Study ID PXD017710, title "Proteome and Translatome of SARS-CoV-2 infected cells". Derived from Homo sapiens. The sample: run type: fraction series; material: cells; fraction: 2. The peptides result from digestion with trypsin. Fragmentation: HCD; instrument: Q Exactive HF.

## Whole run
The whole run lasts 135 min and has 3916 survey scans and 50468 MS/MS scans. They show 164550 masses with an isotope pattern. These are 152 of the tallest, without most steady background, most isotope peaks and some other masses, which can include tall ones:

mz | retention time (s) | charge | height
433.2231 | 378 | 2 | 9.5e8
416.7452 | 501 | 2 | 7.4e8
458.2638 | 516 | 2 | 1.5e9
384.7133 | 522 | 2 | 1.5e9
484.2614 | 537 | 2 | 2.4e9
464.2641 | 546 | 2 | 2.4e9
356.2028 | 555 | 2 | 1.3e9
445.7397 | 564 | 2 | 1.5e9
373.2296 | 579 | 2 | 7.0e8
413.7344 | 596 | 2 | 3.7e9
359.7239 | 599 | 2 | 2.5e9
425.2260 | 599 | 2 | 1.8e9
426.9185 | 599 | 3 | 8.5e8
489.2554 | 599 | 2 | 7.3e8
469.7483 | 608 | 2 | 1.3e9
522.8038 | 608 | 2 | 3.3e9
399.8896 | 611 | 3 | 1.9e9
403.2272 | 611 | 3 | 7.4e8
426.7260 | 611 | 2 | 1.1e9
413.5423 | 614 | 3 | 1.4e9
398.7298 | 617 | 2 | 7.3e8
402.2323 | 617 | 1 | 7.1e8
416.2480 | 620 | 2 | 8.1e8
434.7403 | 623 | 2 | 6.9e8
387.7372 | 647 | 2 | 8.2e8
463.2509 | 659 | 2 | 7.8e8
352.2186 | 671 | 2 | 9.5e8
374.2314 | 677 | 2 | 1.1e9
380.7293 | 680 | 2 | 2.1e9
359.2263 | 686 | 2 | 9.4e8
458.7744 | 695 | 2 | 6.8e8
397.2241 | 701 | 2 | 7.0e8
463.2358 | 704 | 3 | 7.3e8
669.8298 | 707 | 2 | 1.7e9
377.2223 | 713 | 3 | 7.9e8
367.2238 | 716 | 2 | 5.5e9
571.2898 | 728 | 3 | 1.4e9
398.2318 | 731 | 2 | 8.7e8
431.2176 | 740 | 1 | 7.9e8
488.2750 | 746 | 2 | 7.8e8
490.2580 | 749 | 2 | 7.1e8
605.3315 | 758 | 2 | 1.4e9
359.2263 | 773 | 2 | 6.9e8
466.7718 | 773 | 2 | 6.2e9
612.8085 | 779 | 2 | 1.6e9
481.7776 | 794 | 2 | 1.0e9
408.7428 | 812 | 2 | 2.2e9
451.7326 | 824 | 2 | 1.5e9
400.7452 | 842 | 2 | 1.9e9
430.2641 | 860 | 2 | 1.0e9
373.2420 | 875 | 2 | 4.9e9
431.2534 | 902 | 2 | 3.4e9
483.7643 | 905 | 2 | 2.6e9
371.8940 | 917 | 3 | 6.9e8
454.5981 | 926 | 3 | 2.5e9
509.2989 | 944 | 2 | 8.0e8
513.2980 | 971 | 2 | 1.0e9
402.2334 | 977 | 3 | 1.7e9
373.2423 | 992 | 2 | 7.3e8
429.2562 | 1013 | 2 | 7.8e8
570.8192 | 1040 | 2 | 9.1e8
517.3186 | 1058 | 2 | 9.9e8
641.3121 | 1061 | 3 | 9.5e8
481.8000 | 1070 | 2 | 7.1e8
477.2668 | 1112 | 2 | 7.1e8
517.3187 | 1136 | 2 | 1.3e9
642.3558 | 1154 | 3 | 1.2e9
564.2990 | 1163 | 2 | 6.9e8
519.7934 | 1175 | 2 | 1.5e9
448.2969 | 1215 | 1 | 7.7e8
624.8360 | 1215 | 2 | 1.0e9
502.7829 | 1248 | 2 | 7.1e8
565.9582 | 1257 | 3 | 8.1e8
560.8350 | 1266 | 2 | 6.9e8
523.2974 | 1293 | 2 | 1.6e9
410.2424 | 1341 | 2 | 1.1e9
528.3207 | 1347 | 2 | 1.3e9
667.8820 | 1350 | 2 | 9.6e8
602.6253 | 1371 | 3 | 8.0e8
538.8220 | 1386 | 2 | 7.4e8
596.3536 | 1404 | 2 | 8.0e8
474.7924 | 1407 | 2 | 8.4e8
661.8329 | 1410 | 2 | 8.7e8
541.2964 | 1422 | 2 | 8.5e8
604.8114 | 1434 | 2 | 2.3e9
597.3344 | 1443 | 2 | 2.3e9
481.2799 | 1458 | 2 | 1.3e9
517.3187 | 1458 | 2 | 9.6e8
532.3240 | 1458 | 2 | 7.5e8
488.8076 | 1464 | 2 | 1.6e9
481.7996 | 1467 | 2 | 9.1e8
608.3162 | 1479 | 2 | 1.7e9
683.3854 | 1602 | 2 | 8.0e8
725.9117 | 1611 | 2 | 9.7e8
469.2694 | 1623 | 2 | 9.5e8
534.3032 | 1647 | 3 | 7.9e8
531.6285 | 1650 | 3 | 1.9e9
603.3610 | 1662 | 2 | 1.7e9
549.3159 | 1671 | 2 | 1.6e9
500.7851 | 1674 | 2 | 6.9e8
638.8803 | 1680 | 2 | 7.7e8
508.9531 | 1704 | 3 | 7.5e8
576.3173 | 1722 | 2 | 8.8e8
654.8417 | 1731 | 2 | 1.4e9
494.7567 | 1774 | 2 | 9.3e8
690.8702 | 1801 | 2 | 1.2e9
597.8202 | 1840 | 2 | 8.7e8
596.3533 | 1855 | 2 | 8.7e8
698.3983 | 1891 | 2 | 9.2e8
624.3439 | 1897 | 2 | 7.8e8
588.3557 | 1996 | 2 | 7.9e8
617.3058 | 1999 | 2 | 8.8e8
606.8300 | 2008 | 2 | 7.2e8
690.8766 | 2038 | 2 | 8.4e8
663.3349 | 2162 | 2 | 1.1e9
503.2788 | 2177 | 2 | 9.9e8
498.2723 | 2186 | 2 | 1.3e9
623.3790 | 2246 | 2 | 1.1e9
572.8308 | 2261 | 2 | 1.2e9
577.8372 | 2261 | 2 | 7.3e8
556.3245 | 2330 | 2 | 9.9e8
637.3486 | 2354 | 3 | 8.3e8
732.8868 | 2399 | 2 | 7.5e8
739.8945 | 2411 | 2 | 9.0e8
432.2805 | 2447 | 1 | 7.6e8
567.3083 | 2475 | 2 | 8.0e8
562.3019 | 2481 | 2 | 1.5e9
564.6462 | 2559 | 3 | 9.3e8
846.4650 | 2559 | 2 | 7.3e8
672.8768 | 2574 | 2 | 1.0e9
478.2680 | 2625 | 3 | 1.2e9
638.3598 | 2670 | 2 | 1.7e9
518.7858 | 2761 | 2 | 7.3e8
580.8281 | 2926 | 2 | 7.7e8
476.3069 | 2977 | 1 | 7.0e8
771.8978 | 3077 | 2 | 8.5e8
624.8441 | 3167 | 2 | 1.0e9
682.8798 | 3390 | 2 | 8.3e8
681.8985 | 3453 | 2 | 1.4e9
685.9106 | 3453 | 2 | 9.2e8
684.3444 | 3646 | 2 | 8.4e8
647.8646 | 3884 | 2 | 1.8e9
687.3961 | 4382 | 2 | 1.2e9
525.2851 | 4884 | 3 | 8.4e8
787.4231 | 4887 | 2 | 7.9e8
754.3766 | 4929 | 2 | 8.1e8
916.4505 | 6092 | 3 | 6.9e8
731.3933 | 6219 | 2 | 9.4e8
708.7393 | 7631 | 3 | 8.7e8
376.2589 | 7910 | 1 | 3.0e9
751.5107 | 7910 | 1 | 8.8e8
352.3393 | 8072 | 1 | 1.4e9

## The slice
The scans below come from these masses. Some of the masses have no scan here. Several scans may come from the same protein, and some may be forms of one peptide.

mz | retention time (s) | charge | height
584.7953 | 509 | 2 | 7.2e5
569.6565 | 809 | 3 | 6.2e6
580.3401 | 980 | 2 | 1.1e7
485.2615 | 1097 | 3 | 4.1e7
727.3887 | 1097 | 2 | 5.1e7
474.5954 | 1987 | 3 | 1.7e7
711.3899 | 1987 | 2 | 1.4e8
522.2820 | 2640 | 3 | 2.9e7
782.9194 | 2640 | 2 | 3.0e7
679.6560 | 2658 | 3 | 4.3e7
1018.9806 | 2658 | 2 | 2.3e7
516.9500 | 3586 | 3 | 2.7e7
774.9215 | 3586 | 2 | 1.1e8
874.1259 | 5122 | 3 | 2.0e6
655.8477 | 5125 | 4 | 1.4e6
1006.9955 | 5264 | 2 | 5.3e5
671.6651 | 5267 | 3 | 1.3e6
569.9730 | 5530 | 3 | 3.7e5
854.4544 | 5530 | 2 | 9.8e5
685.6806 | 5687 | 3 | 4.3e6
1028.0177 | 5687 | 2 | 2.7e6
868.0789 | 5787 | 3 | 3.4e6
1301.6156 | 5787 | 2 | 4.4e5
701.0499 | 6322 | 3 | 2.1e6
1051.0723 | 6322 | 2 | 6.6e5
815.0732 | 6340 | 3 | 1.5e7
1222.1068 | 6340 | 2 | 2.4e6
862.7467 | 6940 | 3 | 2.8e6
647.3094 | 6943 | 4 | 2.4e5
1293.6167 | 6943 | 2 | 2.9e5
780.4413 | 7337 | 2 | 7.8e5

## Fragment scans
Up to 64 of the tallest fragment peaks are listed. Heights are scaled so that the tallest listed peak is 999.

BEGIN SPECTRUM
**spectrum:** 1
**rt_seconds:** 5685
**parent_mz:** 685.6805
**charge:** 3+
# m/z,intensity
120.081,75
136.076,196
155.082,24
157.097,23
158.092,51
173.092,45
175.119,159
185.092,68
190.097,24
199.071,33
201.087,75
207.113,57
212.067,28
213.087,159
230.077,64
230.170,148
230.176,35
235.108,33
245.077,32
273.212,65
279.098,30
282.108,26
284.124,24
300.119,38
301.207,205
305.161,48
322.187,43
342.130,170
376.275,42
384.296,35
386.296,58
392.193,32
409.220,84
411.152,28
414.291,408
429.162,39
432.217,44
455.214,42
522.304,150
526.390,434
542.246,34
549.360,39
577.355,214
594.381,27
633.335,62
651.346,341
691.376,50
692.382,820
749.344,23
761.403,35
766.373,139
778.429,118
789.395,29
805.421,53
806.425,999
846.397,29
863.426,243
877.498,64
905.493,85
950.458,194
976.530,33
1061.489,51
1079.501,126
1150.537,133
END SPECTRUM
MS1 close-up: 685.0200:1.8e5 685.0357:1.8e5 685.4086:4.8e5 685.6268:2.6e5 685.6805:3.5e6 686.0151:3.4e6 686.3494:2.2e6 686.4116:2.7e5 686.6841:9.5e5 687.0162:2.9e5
Marked peaks:
ion	m/z
y1 +R	175.119
y2 +F	322.187
y3 +S	409.220
y4 +L	522.304
y5 +E	651.346
y6 +D	766.373
y7 +P	863.426
y7++	432.217
y8 +S	950.458
y9 +E	1079.501
y10 +A	1150.537
b1 +[+229.1629]-A	301.207
b2 +L	414.291
b3 +Y	577.355
b4 +D	692.382
b5 +N	806.425
b6 +V	905.493
b7 +A	976.530
y1-NH3	158.092
y2-NH3	305.161
y3-NH3	392.193
y5-H2O	633.335
y6-NH3	749.344
y7-NH3	846.397
y9-H2O	1061.489
b5-NH3	789.395
a1	273.212
a2	386.296
a3	549.360
a5	778.429
a6	877.498
int SP-CO	157.097
int AE-CO	173.092
int SP	185.092
int AE	201.087
int SF-CO	207.113
int PD	213.087
int DN	230.077
int SF	235.108
int DE	245.077
int YD	279.098
int SPD-H2O	282.108
int SPD	300.119
int PDE	342.130
int ESPD	429.162
int PDEL	455.214
int PDELS	542.246
F immonium	120.081
Y immonium	136.076
tag ion	230.170
Sequences that fit:
* [+229.1629]-ALYDNVAESPDELSFR: 99%
Protein: Breast cancer anti-estrogen resistance protein 1 (BCAR1, P56945)

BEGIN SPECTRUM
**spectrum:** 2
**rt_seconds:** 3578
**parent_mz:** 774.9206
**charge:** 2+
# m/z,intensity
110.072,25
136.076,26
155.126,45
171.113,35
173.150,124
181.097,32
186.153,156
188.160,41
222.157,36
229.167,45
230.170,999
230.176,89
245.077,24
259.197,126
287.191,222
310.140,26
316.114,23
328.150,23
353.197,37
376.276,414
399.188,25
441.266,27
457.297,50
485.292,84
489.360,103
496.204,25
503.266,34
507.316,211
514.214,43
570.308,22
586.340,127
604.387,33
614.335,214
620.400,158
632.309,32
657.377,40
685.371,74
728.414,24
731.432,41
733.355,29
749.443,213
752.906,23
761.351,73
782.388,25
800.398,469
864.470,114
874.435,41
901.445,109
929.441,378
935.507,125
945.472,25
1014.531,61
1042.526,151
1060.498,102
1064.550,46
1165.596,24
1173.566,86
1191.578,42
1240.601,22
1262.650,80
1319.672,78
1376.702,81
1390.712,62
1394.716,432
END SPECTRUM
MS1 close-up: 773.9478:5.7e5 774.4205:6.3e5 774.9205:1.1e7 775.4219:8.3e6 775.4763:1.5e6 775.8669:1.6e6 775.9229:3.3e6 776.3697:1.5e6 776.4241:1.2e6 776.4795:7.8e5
Marked peaks:
ion	m/z
y1 +K[+229.1629]	376.276
y2 +M	507.316
y3 +L	620.400
y4 +E	749.443
y5 +D	864.470
y6 +A	935.507
y7 +E	1064.550
y8 +T	1165.596
y9 +P	1262.650
b1 +[+229.1629]-G	287.191
b3 +PT	485.292
b4 +E	614.335
b5 +A	685.371
b6 +D	800.398
b7 +E	929.441
b8 +L	1042.526
b9 +M	1173.566
y4-H2O	731.432
b6-H2O	782.388
a1	259.197
a3	457.297
a4	586.340
a5	657.377
a7	901.445
a8	1014.531
int DE	245.077
int PTE-H2O	310.140
int EAD	316.114
int PTE	328.150
int PTEA	399.188
int PTEAD	514.214
tag ion	230.170
Sequences that fit:
* [+229.1629]-GPTEADELMK[+229.1629]: 99%
Protein: Glucose-6-phosphate 1-dehydrogenase (G6PD, P11413)
Further peaks fit a co-eluting peptide: [+229.1629]-GSEEELADIK[+229.1629] [z=2] - y2 489.360, b3 503.266, y3 604.387, b4 632.309, b5 761.351, b6 874.435, b7 945.472, b8 1060.498

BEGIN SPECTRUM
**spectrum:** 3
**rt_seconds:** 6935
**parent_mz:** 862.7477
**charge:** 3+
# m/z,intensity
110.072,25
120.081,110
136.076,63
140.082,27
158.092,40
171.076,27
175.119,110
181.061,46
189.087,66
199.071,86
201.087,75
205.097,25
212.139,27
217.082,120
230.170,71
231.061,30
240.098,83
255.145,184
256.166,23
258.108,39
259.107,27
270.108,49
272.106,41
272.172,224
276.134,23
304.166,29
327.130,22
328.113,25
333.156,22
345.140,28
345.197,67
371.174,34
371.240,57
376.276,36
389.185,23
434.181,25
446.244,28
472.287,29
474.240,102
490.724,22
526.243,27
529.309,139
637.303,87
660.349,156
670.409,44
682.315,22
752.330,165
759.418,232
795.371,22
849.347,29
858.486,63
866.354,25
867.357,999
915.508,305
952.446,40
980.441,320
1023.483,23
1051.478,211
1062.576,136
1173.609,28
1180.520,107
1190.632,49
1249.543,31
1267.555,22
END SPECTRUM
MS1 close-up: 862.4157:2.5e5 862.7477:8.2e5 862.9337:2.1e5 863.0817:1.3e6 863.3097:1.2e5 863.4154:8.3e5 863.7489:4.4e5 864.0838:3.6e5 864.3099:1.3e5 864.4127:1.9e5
Marked peaks:
ion	m/z
y1 +R	175.119
y2 +P	272.172
y3 +V	371.240
y4 +T	472.287
y5 +G	529.309
y6 +M	660.349
y7 +V	759.418
y8 +V	858.486
y9 +G	915.508
y10 +F	1062.576
y11 +Q	1190.632
b1 +[+229.1629]-D	345.197
b2 +E	474.240
b3 +Y	637.303
b4 +D	752.330
b5 +D	867.357
b6 +L	980.441
b7 +A	1051.478
b8 +E	1180.520
b9 +S	1267.555
y1-NH3	158.092
y2-NH3	255.145
y11-NH3	1173.609
b5-H2O	849.347
b9-H2O	1249.543
a2	446.244
a6	952.446
a7	1023.483
int ES-CO	189.087
int ES-H2O	199.071
int AE	201.087
int FG	205.097
int ES	217.082
int DD	231.061
int EQ-H2O	240.098
int GVV	256.166
int EQ	258.108
int QF	276.134
int FGV	304.166
int SEQ-H2O	327.130
int QFG	333.156
int SEQ	345.140
int VMGT	389.185
F immonium	120.081
Y immonium	136.076
tag ion	230.170
Sequences that fit:
* [+229.1629]-DEYDDLAESEQFGVVMGTVPR: 99%
Protein: Protein diaphanous homolog 1 (DIAPH1, O60610)

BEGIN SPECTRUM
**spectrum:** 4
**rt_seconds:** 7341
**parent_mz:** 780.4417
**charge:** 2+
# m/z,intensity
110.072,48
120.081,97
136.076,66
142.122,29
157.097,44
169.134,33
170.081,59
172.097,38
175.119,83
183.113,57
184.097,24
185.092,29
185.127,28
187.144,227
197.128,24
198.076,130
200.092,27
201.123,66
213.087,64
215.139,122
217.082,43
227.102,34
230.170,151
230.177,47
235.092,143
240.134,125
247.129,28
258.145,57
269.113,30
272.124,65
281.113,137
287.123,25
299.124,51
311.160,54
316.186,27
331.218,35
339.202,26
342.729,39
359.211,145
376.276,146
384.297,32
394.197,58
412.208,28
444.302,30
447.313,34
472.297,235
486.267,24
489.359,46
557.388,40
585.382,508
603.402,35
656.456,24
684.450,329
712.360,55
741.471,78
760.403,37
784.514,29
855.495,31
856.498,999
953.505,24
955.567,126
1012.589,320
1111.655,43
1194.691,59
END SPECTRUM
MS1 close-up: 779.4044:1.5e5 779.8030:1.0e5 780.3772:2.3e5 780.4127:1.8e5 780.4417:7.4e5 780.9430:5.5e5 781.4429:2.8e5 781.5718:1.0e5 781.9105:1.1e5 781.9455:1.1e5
Marked peaks:
ion	m/z
y2 +TD	235.092
b1 +[+229.1629]-E	359.211
b2 +I	472.297
b3 +L	585.382
b4 +V	684.450
b5 +G	741.471
b6 +D	856.498
b7 +V	955.567
b8 +G	1012.589
b9 +V	1111.655
y2-H2O	217.082
b10-H2O	1194.691
a1	331.218
a2	444.302
a3	557.388
a4	656.456
int VG	157.097
int VT-H2O	183.113
int TI-CO	187.144
int TI-H2O	197.128
int VT	201.123
int TI	215.139
int GVT-H2O	240.134
int GVT	258.145
int VGD	272.124
int TIT	316.186
tag ion	230.170
Sequences that fit:
* [+229.1629]-EILVGDVGVTITD: 99%
Protein: Destrin (DSTN, P60981)

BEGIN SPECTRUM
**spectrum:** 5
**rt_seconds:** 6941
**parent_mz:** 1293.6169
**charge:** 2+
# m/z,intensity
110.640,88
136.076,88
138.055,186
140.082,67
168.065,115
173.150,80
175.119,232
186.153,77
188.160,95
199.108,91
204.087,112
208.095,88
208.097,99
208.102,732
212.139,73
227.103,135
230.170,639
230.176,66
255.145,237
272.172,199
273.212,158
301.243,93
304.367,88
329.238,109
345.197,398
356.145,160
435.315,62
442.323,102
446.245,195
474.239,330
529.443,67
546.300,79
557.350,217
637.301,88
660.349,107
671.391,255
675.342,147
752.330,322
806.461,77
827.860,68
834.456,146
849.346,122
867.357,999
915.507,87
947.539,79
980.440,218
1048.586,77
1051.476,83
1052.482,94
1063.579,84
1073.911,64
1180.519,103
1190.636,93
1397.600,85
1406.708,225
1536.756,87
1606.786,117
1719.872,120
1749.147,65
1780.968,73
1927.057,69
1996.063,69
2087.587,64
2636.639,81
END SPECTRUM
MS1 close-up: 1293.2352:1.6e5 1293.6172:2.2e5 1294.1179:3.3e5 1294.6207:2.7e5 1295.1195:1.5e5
Same neutral mass as scan 3, in a different charge state and at about the same time. The peaks in common include that scan's b6, b7, b8, y1, y2, y6, y9 and y11.
Marked peaks:
ion	m/z
y1 +R	175.119
y2 +P	272.172
y6	660.349
y9 +GVV	915.507
y11 +QF	1190.636
y13 +SE	1406.708
y15 +AE	1606.786
y16 +L	1719.872
b1 +[+229.1629]-D	345.197
b2 +E	474.239
b3 +Y	637.301
b4 +D	752.330
b5 +D	867.357
b6 +L	980.440
b7 +A	1051.476
b8 +E	1180.519
y2-NH3	255.145
b5-H2O	849.346
a2	446.245
Y immonium	136.076
tag ion	230.170
b7 M+1	1052.482
Sequences that fit:
* [+229.1629]-DEYDDLAESEQFGVVMGTVPR: 99%
Protein: Protein diaphanous homolog 1 (DIAPH1, O60610)

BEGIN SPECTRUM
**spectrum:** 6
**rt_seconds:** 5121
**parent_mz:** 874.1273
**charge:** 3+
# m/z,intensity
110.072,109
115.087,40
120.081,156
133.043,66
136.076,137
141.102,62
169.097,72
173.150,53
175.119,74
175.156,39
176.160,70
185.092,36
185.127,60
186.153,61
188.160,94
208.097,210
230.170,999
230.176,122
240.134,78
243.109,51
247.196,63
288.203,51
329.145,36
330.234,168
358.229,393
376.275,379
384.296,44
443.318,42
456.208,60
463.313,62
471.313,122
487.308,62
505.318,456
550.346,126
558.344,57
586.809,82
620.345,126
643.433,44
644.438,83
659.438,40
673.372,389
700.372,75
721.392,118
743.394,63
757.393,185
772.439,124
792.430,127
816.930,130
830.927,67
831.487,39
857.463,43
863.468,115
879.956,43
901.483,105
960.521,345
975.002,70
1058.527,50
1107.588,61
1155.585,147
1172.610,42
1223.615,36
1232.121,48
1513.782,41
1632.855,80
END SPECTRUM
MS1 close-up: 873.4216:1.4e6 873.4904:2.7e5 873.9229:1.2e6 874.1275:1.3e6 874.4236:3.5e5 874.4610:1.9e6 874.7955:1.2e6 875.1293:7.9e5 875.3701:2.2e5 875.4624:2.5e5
Marked peaks:
ion	m/z
y1 +K[+229.1629]	376.275
y2 +E	505.318
y3 +D	620.345
y4 +T	721.392
y5 +A	792.430
y6 +A	863.468
y7 +P	960.521
y8 +F	1107.588
b1 +[+229.1629]-Q	358.229
b2 +I	471.313
b3 +S	558.344
b4 +D	673.372
b5 +V	772.439
b6 +E	901.483
b8 +RD	1172.610
b8++	586.809
b10++ +VQ	700.372
b11 +N	1513.782
b11++	757.393
b12++ +F	830.927
b17++	1058.527
y2-H2O	487.308
b8-NH3	1155.585
a1	330.234
a2	443.318
int PA-CO	141.102
int PA	169.097
int PAA	240.134
int QN	243.109
int PAATD	456.208
F immonium	120.081
tag ion	230.170
Sequences that fit:
* [+229.1629]-QISDVERDVQNFPAATDEK[+229.1629]: 99%
Protein: Protein diaphanous homolog 1 (DIAPH1, O60610)

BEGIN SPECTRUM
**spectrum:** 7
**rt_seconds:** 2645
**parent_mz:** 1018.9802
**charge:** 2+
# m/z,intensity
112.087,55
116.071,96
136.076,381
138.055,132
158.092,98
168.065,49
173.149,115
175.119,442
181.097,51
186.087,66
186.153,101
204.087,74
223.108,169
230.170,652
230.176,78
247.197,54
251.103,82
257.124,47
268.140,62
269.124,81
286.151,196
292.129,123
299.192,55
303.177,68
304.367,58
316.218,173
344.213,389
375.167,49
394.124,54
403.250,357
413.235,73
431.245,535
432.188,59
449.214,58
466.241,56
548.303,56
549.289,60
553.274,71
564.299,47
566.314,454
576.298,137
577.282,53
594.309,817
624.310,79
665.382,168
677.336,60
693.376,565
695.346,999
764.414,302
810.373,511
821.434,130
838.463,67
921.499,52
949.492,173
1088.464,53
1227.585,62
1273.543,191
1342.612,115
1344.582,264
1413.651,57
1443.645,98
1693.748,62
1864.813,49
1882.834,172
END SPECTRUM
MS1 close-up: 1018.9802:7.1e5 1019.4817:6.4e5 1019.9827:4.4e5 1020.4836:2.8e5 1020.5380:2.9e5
Marked peaks:
ion	m/z
y1 +R	175.119
y2 +Q	303.177
y3 +Y	466.241
y4 +S	553.274
y5 +A	624.310
y6 +A	695.346
y7 +D	810.373
y9 +YD	1088.464
y11 +GQ	1273.543
y12 +A	1344.582
y13 +V	1443.645
y15 +SY	1693.748
b1 +[+229.1629]-N	344.213
b2 +S	431.245
b3 +Y	594.309
b4 +V	693.376
b5 +A	764.414
b6 +G	821.434
b7 +Q	949.492
b9 +YD	1227.585
b10 +D	1342.612
b11 +A	1413.651
y1-NH3	158.092
y2-NH3	286.151
y3-NH3	449.214
y6-H2O	677.336
b2-H2O	413.235
b3-H2O	576.298
b3-NH3	577.282
a1	316.218
a2	403.250
a3	566.314
a4	665.382
a7	921.499
int GQ	186.087
int SY-CO	223.108
int SY	251.103
int AGQ	257.124
int QY	292.129
int YDD	394.124
R-NH3 immonium	112.087
Y immonium	136.076
tag ion	230.170
Sequences that fit:
* [+229.1629]-NSYVAGQYDDAASYQR: 99%
Protein: Glucose-6-phosphate 1-dehydrogenase (G6PD, P11413)

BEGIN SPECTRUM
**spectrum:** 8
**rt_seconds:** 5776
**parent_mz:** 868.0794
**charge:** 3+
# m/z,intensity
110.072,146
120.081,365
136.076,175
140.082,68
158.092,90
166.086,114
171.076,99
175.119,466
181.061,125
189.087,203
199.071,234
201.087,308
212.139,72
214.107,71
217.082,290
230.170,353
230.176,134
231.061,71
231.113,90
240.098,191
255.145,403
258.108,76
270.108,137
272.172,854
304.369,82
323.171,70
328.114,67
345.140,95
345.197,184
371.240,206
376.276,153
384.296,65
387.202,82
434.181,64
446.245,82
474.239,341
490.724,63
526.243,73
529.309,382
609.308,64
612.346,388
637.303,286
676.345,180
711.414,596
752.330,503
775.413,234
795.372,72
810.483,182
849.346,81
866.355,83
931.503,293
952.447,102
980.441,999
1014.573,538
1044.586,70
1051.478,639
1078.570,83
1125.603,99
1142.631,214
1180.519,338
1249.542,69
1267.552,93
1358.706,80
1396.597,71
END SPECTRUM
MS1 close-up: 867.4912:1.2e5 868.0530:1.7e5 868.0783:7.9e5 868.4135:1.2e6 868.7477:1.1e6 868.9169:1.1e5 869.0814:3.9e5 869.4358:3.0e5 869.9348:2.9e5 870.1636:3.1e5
Against scan 3, the neutral mass is about 16.00 Da heavier. The peaks in common include scan 3's b6, b7, b8, b9, y1, y2, y3 and y5. Moved by the same mass: scan 3's y6 to 676.345, y7 to 775.413, y9 to 931.503, y10 to 1078.570.
Marked peaks:
ion	m/z
y1 +R	175.119
y2 +P	272.172
y3 +V	371.240
y5 +GT	529.309
y6 +M[+15.9949]	676.345
y7 +V	775.413
y9 +GV	931.503
y10 +F	1078.570
b1 +[+229.1629]-D	345.197
b2 +E	474.239
b3 +Y	637.303
b4 +D	752.330
b6 +DL	980.441
b7 +A	1051.478
b8 +E	1180.519
b9 +S	1267.552
b10 +E	1396.597
y1-NH3	158.092
y2-NH3	255.145
y6-CH4SO	612.346
y7-CH4SO	711.414
y8-CH4SO	810.483
y10-CH4SO	1014.573
y11-CH4SO	1142.631
y13-CH4SO	1358.706
b5-H2O	849.346
b9-H2O	1249.542
a2	446.245
a3	609.308
a6	952.447
int ES-CO	189.087
int ES-H2O	199.071
int AE	201.087
int ES	217.082
int DD	231.061
int EQ-H2O	240.098
int EQ	258.108
int SEQ	345.140
F immonium	120.081
Y immonium	136.076
tag ion	230.170
Sequences that fit:
* [+229.1629]-DEYDDLAESEQFGVVM[+15.9949]GTVPR: 99%
Protein: Protein diaphanous homolog 1 (DIAPH1, O60610)

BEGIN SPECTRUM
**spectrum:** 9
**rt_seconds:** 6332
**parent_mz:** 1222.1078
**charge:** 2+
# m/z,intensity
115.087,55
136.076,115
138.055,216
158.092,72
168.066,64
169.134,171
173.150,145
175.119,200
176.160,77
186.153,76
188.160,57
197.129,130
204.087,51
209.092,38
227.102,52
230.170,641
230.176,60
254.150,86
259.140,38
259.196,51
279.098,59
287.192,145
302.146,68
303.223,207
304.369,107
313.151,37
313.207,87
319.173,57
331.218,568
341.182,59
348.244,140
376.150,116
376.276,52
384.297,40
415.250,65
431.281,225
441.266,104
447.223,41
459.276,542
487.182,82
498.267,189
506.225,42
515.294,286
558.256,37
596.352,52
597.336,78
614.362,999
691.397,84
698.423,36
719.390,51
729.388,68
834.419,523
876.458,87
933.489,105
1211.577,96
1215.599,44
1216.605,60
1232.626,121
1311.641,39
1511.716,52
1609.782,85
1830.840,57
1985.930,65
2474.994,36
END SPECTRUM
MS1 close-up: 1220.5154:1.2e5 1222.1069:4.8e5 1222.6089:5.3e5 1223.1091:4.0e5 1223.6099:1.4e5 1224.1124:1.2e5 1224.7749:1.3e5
Marked peaks:
ion	m/z
y1 +R	175.119
y3 +GS	319.173
y5 +PV	515.294
y6 +V	614.362
y7 +D	729.388
y8 +F	876.458
y11 +QVE	1232.626
y14 +VYD	1609.782
b1 +[+229.1629]-T	331.218
b2 +Q	459.276
b4 +PY	719.390
b5 +D	834.419
b6 +V	933.489
b8 +YD	1211.577
y1-NH3	158.092
y3-NH3	302.146
y5-NH3	498.267
y6-H2O	596.352
y6-NH3	597.336
y11-NH3	1215.599
b2-H2O	441.266
a1	303.223
a2	431.281
a4	691.397
int VP-CO	169.134
int VP	197.129
int PVG	254.150
int YD	279.098
int PVGS	341.182
int PYD	376.150
int VYDQ	506.225
Y immonium	136.076
tag ion	230.170
y11-NH3 M+1	1216.605
Sequences that fit:
* [+229.1629]-TQPYDVYDQVEFDVPVGSR: 99%
Protein: NADH dehydrogenase [ubiquinone] iron-sulfur protein 2, mitochondrial (NDUFS2, O75306)

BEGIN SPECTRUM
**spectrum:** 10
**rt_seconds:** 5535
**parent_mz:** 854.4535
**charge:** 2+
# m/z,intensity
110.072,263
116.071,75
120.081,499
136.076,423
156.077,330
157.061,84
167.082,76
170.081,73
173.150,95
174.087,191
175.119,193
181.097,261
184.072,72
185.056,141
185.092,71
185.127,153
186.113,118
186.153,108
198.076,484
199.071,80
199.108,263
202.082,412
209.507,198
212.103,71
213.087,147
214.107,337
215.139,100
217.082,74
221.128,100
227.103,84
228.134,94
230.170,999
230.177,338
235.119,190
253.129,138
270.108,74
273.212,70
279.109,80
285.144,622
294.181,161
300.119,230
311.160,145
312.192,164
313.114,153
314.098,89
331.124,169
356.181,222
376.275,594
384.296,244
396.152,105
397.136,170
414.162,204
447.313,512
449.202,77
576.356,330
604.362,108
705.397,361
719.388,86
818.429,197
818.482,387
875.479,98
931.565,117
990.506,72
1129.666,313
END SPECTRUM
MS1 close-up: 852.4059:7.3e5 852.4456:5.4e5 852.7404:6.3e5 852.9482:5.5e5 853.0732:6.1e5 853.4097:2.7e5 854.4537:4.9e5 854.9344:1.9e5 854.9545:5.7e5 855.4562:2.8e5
Marked peaks:
ion	m/z
y1 +K[+229.1629]	376.275
y2 +A	447.313
y3 +E	576.356
y4 +E	705.397
y5 +L	818.482
y6 +I	931.565
y8 +PT	1129.666
b2 +NS	202.082
b3 +E	331.124
b2-H2O	184.072
b2-NH3	185.056
b3-H2O	313.114
b3-NH3	314.098
b4-H2O	414.162
a2	174.087
int PTI-H2O	294.181
int PTI	312.192
F immonium	120.081
tag ion	230.170
Sequences that fit:
* NSETFPTILEEAK[+229.1629]: 99%
Protein: Protein diaphanous homolog 1 (DIAPH1, O60610)

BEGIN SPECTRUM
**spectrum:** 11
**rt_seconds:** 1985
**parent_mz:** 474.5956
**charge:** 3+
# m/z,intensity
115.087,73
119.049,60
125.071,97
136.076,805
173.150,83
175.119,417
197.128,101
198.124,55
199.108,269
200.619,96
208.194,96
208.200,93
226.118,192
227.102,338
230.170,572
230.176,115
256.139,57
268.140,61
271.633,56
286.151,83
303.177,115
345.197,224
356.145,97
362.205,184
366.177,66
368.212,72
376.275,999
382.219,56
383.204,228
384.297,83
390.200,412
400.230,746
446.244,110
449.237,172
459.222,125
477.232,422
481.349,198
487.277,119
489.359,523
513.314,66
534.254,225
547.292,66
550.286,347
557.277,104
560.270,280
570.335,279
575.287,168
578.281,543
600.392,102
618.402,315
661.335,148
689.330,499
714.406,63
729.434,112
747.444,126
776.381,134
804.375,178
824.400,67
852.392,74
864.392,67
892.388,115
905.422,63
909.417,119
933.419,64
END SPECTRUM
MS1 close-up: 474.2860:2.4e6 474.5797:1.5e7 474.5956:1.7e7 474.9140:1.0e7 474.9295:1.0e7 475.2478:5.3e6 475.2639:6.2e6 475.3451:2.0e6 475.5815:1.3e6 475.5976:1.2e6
Marked peaks:
ion	m/z
y1 +K[+229.1629]	376.275
y2 +I	489.359
y3 +E	618.402
y4 +E	747.444
b1 +[+229.1629]-C[+57.0215]	390.200
b2 +S	477.232
b3 +T	578.281
b5 +PE	804.375
b6 +E	933.419
y3-H2O	600.392
y4-H2O	729.434
b2-H2O	459.222
b3-H2O	560.270
a1	362.205
a2	449.237
a3	550.286
a5	776.381
a6	905.422
int PEE	356.145
tag ion	230.170
Sequences that fit:
* [+229.1629]-C[+57.0215]STPEEIK[+229.1629]: 99%
Protein: Destrin (DSTN, P60981)
Further peaks fit a co-eluting peptide: [+229.1629]-DETNYGIPQR [z=3] - y1 175.119, y2 303.177, y3 400.230, y4 513.314, y5 570.335, b3 575.287, b4 689.330, b5 852.392, b6 909.417

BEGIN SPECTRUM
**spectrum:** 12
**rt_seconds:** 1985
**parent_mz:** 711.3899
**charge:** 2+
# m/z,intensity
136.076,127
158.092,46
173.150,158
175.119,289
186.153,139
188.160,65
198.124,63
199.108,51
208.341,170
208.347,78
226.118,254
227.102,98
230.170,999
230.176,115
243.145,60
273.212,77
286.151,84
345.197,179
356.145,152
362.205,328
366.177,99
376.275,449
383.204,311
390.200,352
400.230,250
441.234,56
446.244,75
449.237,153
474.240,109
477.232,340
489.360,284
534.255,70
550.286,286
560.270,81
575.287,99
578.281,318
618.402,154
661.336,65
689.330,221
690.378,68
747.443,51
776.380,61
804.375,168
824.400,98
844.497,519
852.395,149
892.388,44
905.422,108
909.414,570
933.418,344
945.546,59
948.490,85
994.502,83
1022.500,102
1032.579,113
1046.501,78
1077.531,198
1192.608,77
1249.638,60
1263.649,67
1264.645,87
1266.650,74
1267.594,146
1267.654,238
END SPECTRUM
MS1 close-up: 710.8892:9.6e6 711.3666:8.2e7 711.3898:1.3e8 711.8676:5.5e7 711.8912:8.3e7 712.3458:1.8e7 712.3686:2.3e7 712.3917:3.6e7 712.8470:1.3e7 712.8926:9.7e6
The same neutral mass as scan 11, at another charge and at about the same time. The peaks in common include scan 11's b2, b3, b5, b6, y1, y2, y3 and y4.
Marked peaks:
ion	m/z
y1 +K[+229.1629]	376.275
y2 +I	489.360
y3 +E	618.402
y4 +E	747.443
y5 +P	844.497
y6 +T	945.546
y7 +S	1032.579
b1 +[+229.1629]-C[+57.0215]	390.200
b2 +S	477.232
b3 +T	578.281
b5 +PE	804.375
b6 +E	933.418
b7 +I	1046.501
b3-H2O	560.270
a1	362.205
a2	449.237
a3	550.286
a5	776.380
a6	905.422
int PEE	356.145
tag ion	230.170
Sequences that fit:
* [+229.1629]-C[+57.0215]STPEEIK[+229.1629]: 99%
Protein: Destrin (DSTN, P60981)
Further peaks fit a co-eluting peptide: [+229.1629]-DETNYGIPQR [z=2] - y1 175.119, y3 400.230, b2 474.240, b3 575.287, b4 689.330, b5 852.395, b6 909.414, y8 948.490, b7 1022.500, y9 1077.531

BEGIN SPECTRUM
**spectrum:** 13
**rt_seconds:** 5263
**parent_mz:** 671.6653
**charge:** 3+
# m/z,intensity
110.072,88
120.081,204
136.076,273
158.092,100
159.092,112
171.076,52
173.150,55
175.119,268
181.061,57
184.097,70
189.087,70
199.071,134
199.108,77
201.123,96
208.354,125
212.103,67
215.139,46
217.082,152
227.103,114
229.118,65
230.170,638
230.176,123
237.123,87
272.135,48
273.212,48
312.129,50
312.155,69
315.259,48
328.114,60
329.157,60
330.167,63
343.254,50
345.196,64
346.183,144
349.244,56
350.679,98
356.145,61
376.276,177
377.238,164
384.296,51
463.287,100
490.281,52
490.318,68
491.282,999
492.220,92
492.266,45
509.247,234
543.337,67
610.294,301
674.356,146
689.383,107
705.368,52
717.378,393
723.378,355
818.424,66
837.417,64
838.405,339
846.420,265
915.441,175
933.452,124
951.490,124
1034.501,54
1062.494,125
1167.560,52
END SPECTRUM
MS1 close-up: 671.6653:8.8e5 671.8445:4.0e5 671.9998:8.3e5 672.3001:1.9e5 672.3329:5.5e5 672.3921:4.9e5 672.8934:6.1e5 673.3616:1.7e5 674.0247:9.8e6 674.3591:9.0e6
Marked peaks:
ion	m/z
y1 +R	175.119
y3 +GN	346.183
y4 +Y	509.247
y5 +T	610.294
y6 +L	723.378
y7 +D	838.405
y8 +L	951.490
y10 +SE	1167.560
b1 +[+229.1629]-F	377.238
b2 +N	491.282
b4 +PE	717.378
b5 +E	846.420
b6 +S	933.452
b7 +E	1062.494
y1-NH3	158.092
y2-NH3	272.135
y3-NH3	329.157
y4-NH3	492.220
y6-H2O	705.368
b6-H2O	915.441
a1	349.244
a2	463.287
a4	689.383
a5	818.424
a7	1034.501
int ES-CO	189.087
int ES-H2O	199.071
int PE-CO	199.108
int LD-CO	201.123
int NP	212.103
int LT	215.139
int ES	217.082
int PE	227.103
int LD	229.118
int SEL-H2O	312.155
int SEL	330.167
int PEE	356.145
F immonium	120.081
Y immonium	136.076
tag ion	230.170
Sequences that fit:
* [+229.1629]-FNPEESELDLTYGNR: 99%
Protein: Glucose-6-phosphate 1-dehydrogenase (G6PD, P11413)

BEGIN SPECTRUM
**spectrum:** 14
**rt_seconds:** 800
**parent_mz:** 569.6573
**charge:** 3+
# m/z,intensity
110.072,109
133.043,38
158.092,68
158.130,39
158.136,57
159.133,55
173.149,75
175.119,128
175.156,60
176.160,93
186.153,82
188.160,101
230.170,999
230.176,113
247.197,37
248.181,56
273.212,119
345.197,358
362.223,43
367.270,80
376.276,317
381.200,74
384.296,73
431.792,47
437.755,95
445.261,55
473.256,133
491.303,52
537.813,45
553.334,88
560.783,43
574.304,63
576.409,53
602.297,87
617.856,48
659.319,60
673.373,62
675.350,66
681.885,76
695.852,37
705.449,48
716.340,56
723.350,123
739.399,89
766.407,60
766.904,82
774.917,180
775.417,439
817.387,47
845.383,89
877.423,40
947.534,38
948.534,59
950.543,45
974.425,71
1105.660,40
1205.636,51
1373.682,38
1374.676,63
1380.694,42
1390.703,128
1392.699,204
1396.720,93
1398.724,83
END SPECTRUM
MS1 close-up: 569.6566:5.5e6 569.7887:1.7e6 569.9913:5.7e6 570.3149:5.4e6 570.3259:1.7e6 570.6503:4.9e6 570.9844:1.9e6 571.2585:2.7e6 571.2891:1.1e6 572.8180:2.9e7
Marked peaks:
ion	m/z
y1 +K[+229.1629]	376.276
y2++ +K[+229.1629]	367.270
y3++ +E	431.792
y6 +GGE	1105.660
y6++	553.334
y7++ +E	617.856
y8++ +Q	681.885
b1 +[+229.1629]-D	345.197
b2 +Q	473.256
b3 +E	602.297
b4 +G	659.319
b5 +G	716.340
b6 +E	845.383
b7 +E	974.425
y8-NH3++	673.373
a2	445.261
a3	574.304
a6	817.387
tag ion	230.170
Sequences that fit:
* [+229.1629]-DQEGGEEK[+229.1629]K[+229.1629]: 99%
Protein: Protein diaphanous homolog 1 (DIAPH1, O60610)

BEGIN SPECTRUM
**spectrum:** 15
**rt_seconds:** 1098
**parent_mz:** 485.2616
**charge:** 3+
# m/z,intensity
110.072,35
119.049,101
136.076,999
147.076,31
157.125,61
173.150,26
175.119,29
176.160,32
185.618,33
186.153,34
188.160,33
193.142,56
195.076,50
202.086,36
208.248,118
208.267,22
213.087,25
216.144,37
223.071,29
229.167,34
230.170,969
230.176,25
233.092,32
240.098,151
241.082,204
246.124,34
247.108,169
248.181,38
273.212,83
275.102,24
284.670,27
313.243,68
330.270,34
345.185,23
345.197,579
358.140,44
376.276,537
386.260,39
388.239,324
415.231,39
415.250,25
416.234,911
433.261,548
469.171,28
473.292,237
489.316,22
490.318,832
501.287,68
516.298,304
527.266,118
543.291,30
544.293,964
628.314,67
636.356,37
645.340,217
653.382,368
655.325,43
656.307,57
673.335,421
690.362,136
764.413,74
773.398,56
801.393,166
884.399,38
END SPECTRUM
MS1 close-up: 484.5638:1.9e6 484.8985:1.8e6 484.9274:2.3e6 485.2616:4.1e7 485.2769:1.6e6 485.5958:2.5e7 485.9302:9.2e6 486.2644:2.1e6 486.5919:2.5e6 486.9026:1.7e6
Marked peaks:
ion	m/z
y1 +K[+229.1629]	376.276
y2 +N	490.318
y3 +Y	653.382
b1 +[+229.1629]-D	345.197
b2 +A	416.234
b3 +Q	544.293
b4 +E	673.335
b5 +Q	801.393
y2-NH3	473.292
y3-NH3	636.356
y4-NH3	764.413
b3-NH3	527.266
b4-H2O	655.325
b4-NH3	656.307
a2	388.239
a3	516.298
a4	645.340
a5	773.398
Y immonium	136.076
tag ion	230.170
Sequences that fit:
* [+229.1629]-DAQEQYNK[+229.1629]: 99%
Protein: Protein diaphanous homolog 1 (DIAPH1, O60610)

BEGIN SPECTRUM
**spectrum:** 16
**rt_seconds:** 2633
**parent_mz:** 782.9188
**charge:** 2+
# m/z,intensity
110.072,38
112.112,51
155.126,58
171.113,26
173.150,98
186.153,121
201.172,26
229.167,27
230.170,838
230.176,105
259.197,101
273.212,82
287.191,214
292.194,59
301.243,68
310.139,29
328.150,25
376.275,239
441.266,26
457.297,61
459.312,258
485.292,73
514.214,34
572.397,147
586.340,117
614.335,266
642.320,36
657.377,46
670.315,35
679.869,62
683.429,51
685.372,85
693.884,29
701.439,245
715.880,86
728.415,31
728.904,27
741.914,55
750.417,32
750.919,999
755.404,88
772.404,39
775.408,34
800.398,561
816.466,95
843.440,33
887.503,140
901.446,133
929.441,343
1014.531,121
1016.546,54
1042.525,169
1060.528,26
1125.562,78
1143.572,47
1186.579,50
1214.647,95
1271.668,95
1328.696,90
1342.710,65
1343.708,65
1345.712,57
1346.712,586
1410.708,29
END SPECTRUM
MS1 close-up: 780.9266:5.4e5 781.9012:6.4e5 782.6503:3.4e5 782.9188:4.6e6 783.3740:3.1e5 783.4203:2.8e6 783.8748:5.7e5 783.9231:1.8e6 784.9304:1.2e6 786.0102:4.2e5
Relative to scan 2, the neutral mass is about 16.00 Da heavier. Shared peaks include scan 2's b1, b3, b4, b5, b6, b7, b8 and y1.
Marked peaks:
ion	m/z
y1 +K[+229.1629]	376.275
b1 +[+229.1629]-G	287.191
b3 +PT	485.292
b4 +E	614.335
b5 +A	685.372
b6 +D	800.398
b7 +E	929.441
b8 +L	1042.525
y2-CH4SO	459.312
y3-CH4SO	572.397
y4-CH4SO	701.439
y5-CH4SO	816.466
y6-CH4SO	887.503
y7-CH4SO	1016.546
y9-CH4SO	1214.647
b9-CH4SO	1125.562
a1	259.197
a3	457.297
a4	586.340
a5	657.377
a6	772.404
a7	901.446
a8	1014.531
prec-CH4SO++	750.919
int PTE-H2O	310.139
int PTE	328.150
int PTEAD	514.214
tag ion	230.170
Sequences that fit:
* [+229.1629]-GPTEADELM[+15.9949]K[+229.1629]: 99%
Protein: Glucose-6-phosphate 1-dehydrogenase (G6PD, P11413)

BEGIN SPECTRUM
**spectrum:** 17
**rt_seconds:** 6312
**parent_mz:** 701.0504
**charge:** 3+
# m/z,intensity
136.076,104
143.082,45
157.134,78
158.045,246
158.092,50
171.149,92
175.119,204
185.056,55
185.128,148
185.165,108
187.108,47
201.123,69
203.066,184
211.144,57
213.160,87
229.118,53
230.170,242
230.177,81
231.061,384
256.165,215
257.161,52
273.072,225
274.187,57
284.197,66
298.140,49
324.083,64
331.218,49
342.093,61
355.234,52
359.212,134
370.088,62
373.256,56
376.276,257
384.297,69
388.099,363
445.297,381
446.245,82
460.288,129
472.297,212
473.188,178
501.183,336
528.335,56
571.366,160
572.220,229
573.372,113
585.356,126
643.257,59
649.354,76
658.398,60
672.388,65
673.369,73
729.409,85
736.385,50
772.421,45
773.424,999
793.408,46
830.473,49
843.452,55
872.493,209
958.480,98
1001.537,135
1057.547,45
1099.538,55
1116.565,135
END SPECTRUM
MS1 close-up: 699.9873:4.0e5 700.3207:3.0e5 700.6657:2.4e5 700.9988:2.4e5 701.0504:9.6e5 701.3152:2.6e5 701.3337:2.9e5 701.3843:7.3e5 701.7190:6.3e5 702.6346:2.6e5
Marked peaks:
ion	m/z
y1 +R	175.119
y2 +V	274.187
y3 +V	373.256
y4 +S	460.288
y5 +L	573.372
y7 +EQ	830.473
y9 +GN	1001.537
y10 +D	1116.565
b1 +[+229.1629]-E	359.212
b2 +I	472.297
b3 +V	571.366
b4 +S	658.398
b5 +D	773.424
b6 +V	872.493
y1-NH3	158.092
y2-NH3	257.161
y10-NH3	1099.538
a1	331.218
tag ion	230.170
Sequences that fit:
* [+229.1629]-EIVSDVIDGNEQLSVVR: 99%
Protein: Echinoderm microtubule-associated protein-like 3 (EML3, Q32P44)

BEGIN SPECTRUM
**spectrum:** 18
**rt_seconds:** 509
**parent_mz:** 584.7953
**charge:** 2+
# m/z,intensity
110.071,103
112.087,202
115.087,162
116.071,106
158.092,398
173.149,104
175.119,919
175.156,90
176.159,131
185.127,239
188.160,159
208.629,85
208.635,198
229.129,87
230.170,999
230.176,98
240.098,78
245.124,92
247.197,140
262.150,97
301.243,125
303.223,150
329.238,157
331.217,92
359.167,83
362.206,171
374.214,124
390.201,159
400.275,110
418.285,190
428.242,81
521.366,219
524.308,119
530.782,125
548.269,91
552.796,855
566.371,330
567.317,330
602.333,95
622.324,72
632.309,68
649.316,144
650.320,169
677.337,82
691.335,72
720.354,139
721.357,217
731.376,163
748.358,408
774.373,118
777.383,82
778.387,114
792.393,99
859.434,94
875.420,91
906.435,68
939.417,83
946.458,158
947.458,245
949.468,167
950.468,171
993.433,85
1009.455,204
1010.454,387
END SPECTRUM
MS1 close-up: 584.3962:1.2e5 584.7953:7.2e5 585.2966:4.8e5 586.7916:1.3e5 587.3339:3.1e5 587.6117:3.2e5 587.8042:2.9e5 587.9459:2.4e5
Marked peaks:
ion	m/z
y1 +R	175.119
y3 +QA	374.214
y6 +STE	691.335
b1 +[+229.1629]-T	331.217
y1-NH3	158.092
y2-NH3	229.129
y7-CH4SO	774.373
b4-CH4SO	602.333
b5-CH4SO	731.376
b6-CH4SO	859.434
a1	303.223
prec-CH4SO++	552.796
R-NH3 immonium	112.087
tag ion	230.170
Sequences that fit:
* [+229.1629]-TM[+15.9949]STEQAR: 55%
Protein: Transcription initiation factor TFIID subunit 1 (TAF1, P21675), if the peptide is right

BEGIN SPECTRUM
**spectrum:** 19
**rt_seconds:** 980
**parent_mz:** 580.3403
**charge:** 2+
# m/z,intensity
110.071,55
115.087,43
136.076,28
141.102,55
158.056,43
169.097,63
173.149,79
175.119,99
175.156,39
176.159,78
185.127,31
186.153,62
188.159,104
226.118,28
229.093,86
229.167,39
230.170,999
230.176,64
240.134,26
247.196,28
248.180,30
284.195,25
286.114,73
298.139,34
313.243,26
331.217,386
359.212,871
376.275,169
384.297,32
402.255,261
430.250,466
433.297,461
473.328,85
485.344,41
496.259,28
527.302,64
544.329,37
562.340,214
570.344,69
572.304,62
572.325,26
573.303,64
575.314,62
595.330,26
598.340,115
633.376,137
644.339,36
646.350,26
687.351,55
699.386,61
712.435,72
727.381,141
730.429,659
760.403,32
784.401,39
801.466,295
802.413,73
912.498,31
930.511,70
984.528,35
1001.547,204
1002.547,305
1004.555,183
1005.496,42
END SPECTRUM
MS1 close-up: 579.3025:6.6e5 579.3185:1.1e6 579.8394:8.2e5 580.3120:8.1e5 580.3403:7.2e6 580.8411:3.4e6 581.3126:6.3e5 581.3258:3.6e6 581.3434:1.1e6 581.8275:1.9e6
Marked peaks:
ion	m/z
y1 +K[+229.1629]	376.275
y2 +G	433.297
y3 +E	562.340
y4 +A	633.376
y5 +P	730.429
y6 +A	801.466
b1 +[+229.1629]-E	359.212
b2 +A	430.250
b3 +P	527.302
b4 +A	598.340
b5 +E	727.381
b6 +G	784.401
y3-H2O	544.329
a1	331.217
a2	402.255
a4	570.344
a5	699.386
int AP-CO	141.102
int AP	169.097
int APA	240.134
int PAE	298.139
tag ion	230.170
Sequences that fit:
* [+229.1629]-EAPAEGK[+229.1629]: 99%
Protein: Breast cancer anti-estrogen resistance protein 1 (BCAR1, P56945)

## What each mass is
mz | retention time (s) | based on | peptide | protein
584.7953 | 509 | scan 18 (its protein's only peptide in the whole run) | [+229.1629]-TM[+15.9949]STEQAR (uncertain) | TAF1, if the peptide is right (rests on one peptide)
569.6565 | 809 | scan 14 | [+229.1629]-DQEGGEEK[+229.1629]K[+229.1629] | DIAPH1
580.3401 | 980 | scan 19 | [+229.1629]-EAPAEGK[+229.1629] | BCAR1
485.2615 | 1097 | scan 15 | [+229.1629]-DAQEQYNK[+229.1629] | DIAPH1
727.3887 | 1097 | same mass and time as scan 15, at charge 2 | [+229.1629]-DAQEQYNK[+229.1629] | DIAPH1
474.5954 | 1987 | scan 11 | [+229.1629]-C[+57.0215]STPEEIK[+229.1629] | DSTN
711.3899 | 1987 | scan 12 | [+229.1629]-C[+57.0215]STPEEIK[+229.1629] | DSTN
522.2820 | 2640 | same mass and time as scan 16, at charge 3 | [+229.1629]-GPTEADELM[+15.9949]K[+229.1629] | G6PD
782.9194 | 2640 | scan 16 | [+229.1629]-GPTEADELM[+15.9949]K[+229.1629] | G6PD
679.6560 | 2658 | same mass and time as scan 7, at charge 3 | [+229.1629]-NSYVAGQYDDAASYQR | G6PD
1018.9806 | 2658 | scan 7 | [+229.1629]-NSYVAGQYDDAASYQR | G6PD
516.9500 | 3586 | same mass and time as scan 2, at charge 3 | [+229.1629]-GPTEADELMK[+229.1629] | G6PD
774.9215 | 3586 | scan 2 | [+229.1629]-GPTEADELMK[+229.1629] | G6PD
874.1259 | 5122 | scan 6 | [+229.1629]-QISDVERDVQNFPAATDEK[+229.1629] | DIAPH1
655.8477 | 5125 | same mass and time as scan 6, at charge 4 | [+229.1629]-QISDVERDVQNFPAATDEK[+229.1629] | DIAPH1
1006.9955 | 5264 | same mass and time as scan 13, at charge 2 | [+229.1629]-FNPEESELDLTYGNR | G6PD
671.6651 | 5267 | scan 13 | [+229.1629]-FNPEESELDLTYGNR | G6PD
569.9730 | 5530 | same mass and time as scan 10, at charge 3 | NSETFPTILEEAK[+229.1629] | DIAPH1
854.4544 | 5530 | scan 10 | NSETFPTILEEAK[+229.1629] | DIAPH1
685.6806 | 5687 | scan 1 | [+229.1629]-ALYDNVAESPDELSFR | BCAR1
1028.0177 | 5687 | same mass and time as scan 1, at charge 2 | [+229.1629]-ALYDNVAESPDELSFR | BCAR1
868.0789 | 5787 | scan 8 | [+229.1629]-DEYDDLAESEQFGVVM[+15.9949]GTVPR | DIAPH1
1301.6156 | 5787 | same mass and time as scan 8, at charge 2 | [+229.1629]-DEYDDLAESEQFGVVM[+15.9949]GTVPR | DIAPH1
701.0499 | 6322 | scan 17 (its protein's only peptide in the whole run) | [+229.1629]-EIVSDVIDGNEQLSVVR | EML3 (rests on one peptide)
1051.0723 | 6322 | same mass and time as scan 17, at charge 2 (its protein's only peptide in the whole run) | [+229.1629]-EIVSDVIDGNEQLSVVR | EML3 (rests on one peptide)
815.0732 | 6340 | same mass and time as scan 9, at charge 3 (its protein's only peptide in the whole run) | [+229.1629]-TQPYDVYDQVEFDVPVGSR | NDUFS2 (rests on one peptide)
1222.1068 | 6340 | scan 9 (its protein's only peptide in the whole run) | [+229.1629]-TQPYDVYDQVEFDVPVGSR | NDUFS2 (rests on one peptide)
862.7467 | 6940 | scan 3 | [+229.1629]-DEYDDLAESEQFGVVMGTVPR | DIAPH1
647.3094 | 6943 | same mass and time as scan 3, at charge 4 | [+229.1629]-DEYDDLAESEQFGVVMGTVPR | DIAPH1
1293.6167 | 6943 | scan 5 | [+229.1629]-DEYDDLAESEQFGVVMGTVPR | DIAPH1
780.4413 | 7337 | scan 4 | [+229.1629]-EILVGDVGVTITD | DSTN

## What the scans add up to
- Scans 1 and 19: 2 peptides of Breast cancer anti-estrogen resistance protein 1 (BCAR1, P56945). These scans cover residues 10-25 and 419-425 of its 870 residues.
- Scans 2, 7, 13 and 16: 3 peptides of Glucose-6-phosphate 1-dehydrogenase (G6PD, P11413). These scans cover residues 105-120, 413-427 and 488-497 of its 515 residues.
- Scans 3, 5, 6, 8, 10, 14 and 15: 5 peptides of Protein diaphanous homolog 1 (DIAPH1, O60610). These scans cover residues 831-839, 912-932, 1065-1083, 1096-1103 and 1253-1265 of its 1272 residues.
- Scans 4, 11 and 12: 2 peptides of Destrin (DSTN, P60981). These scans cover residues 23-30 and 54-66 of its 165 residues.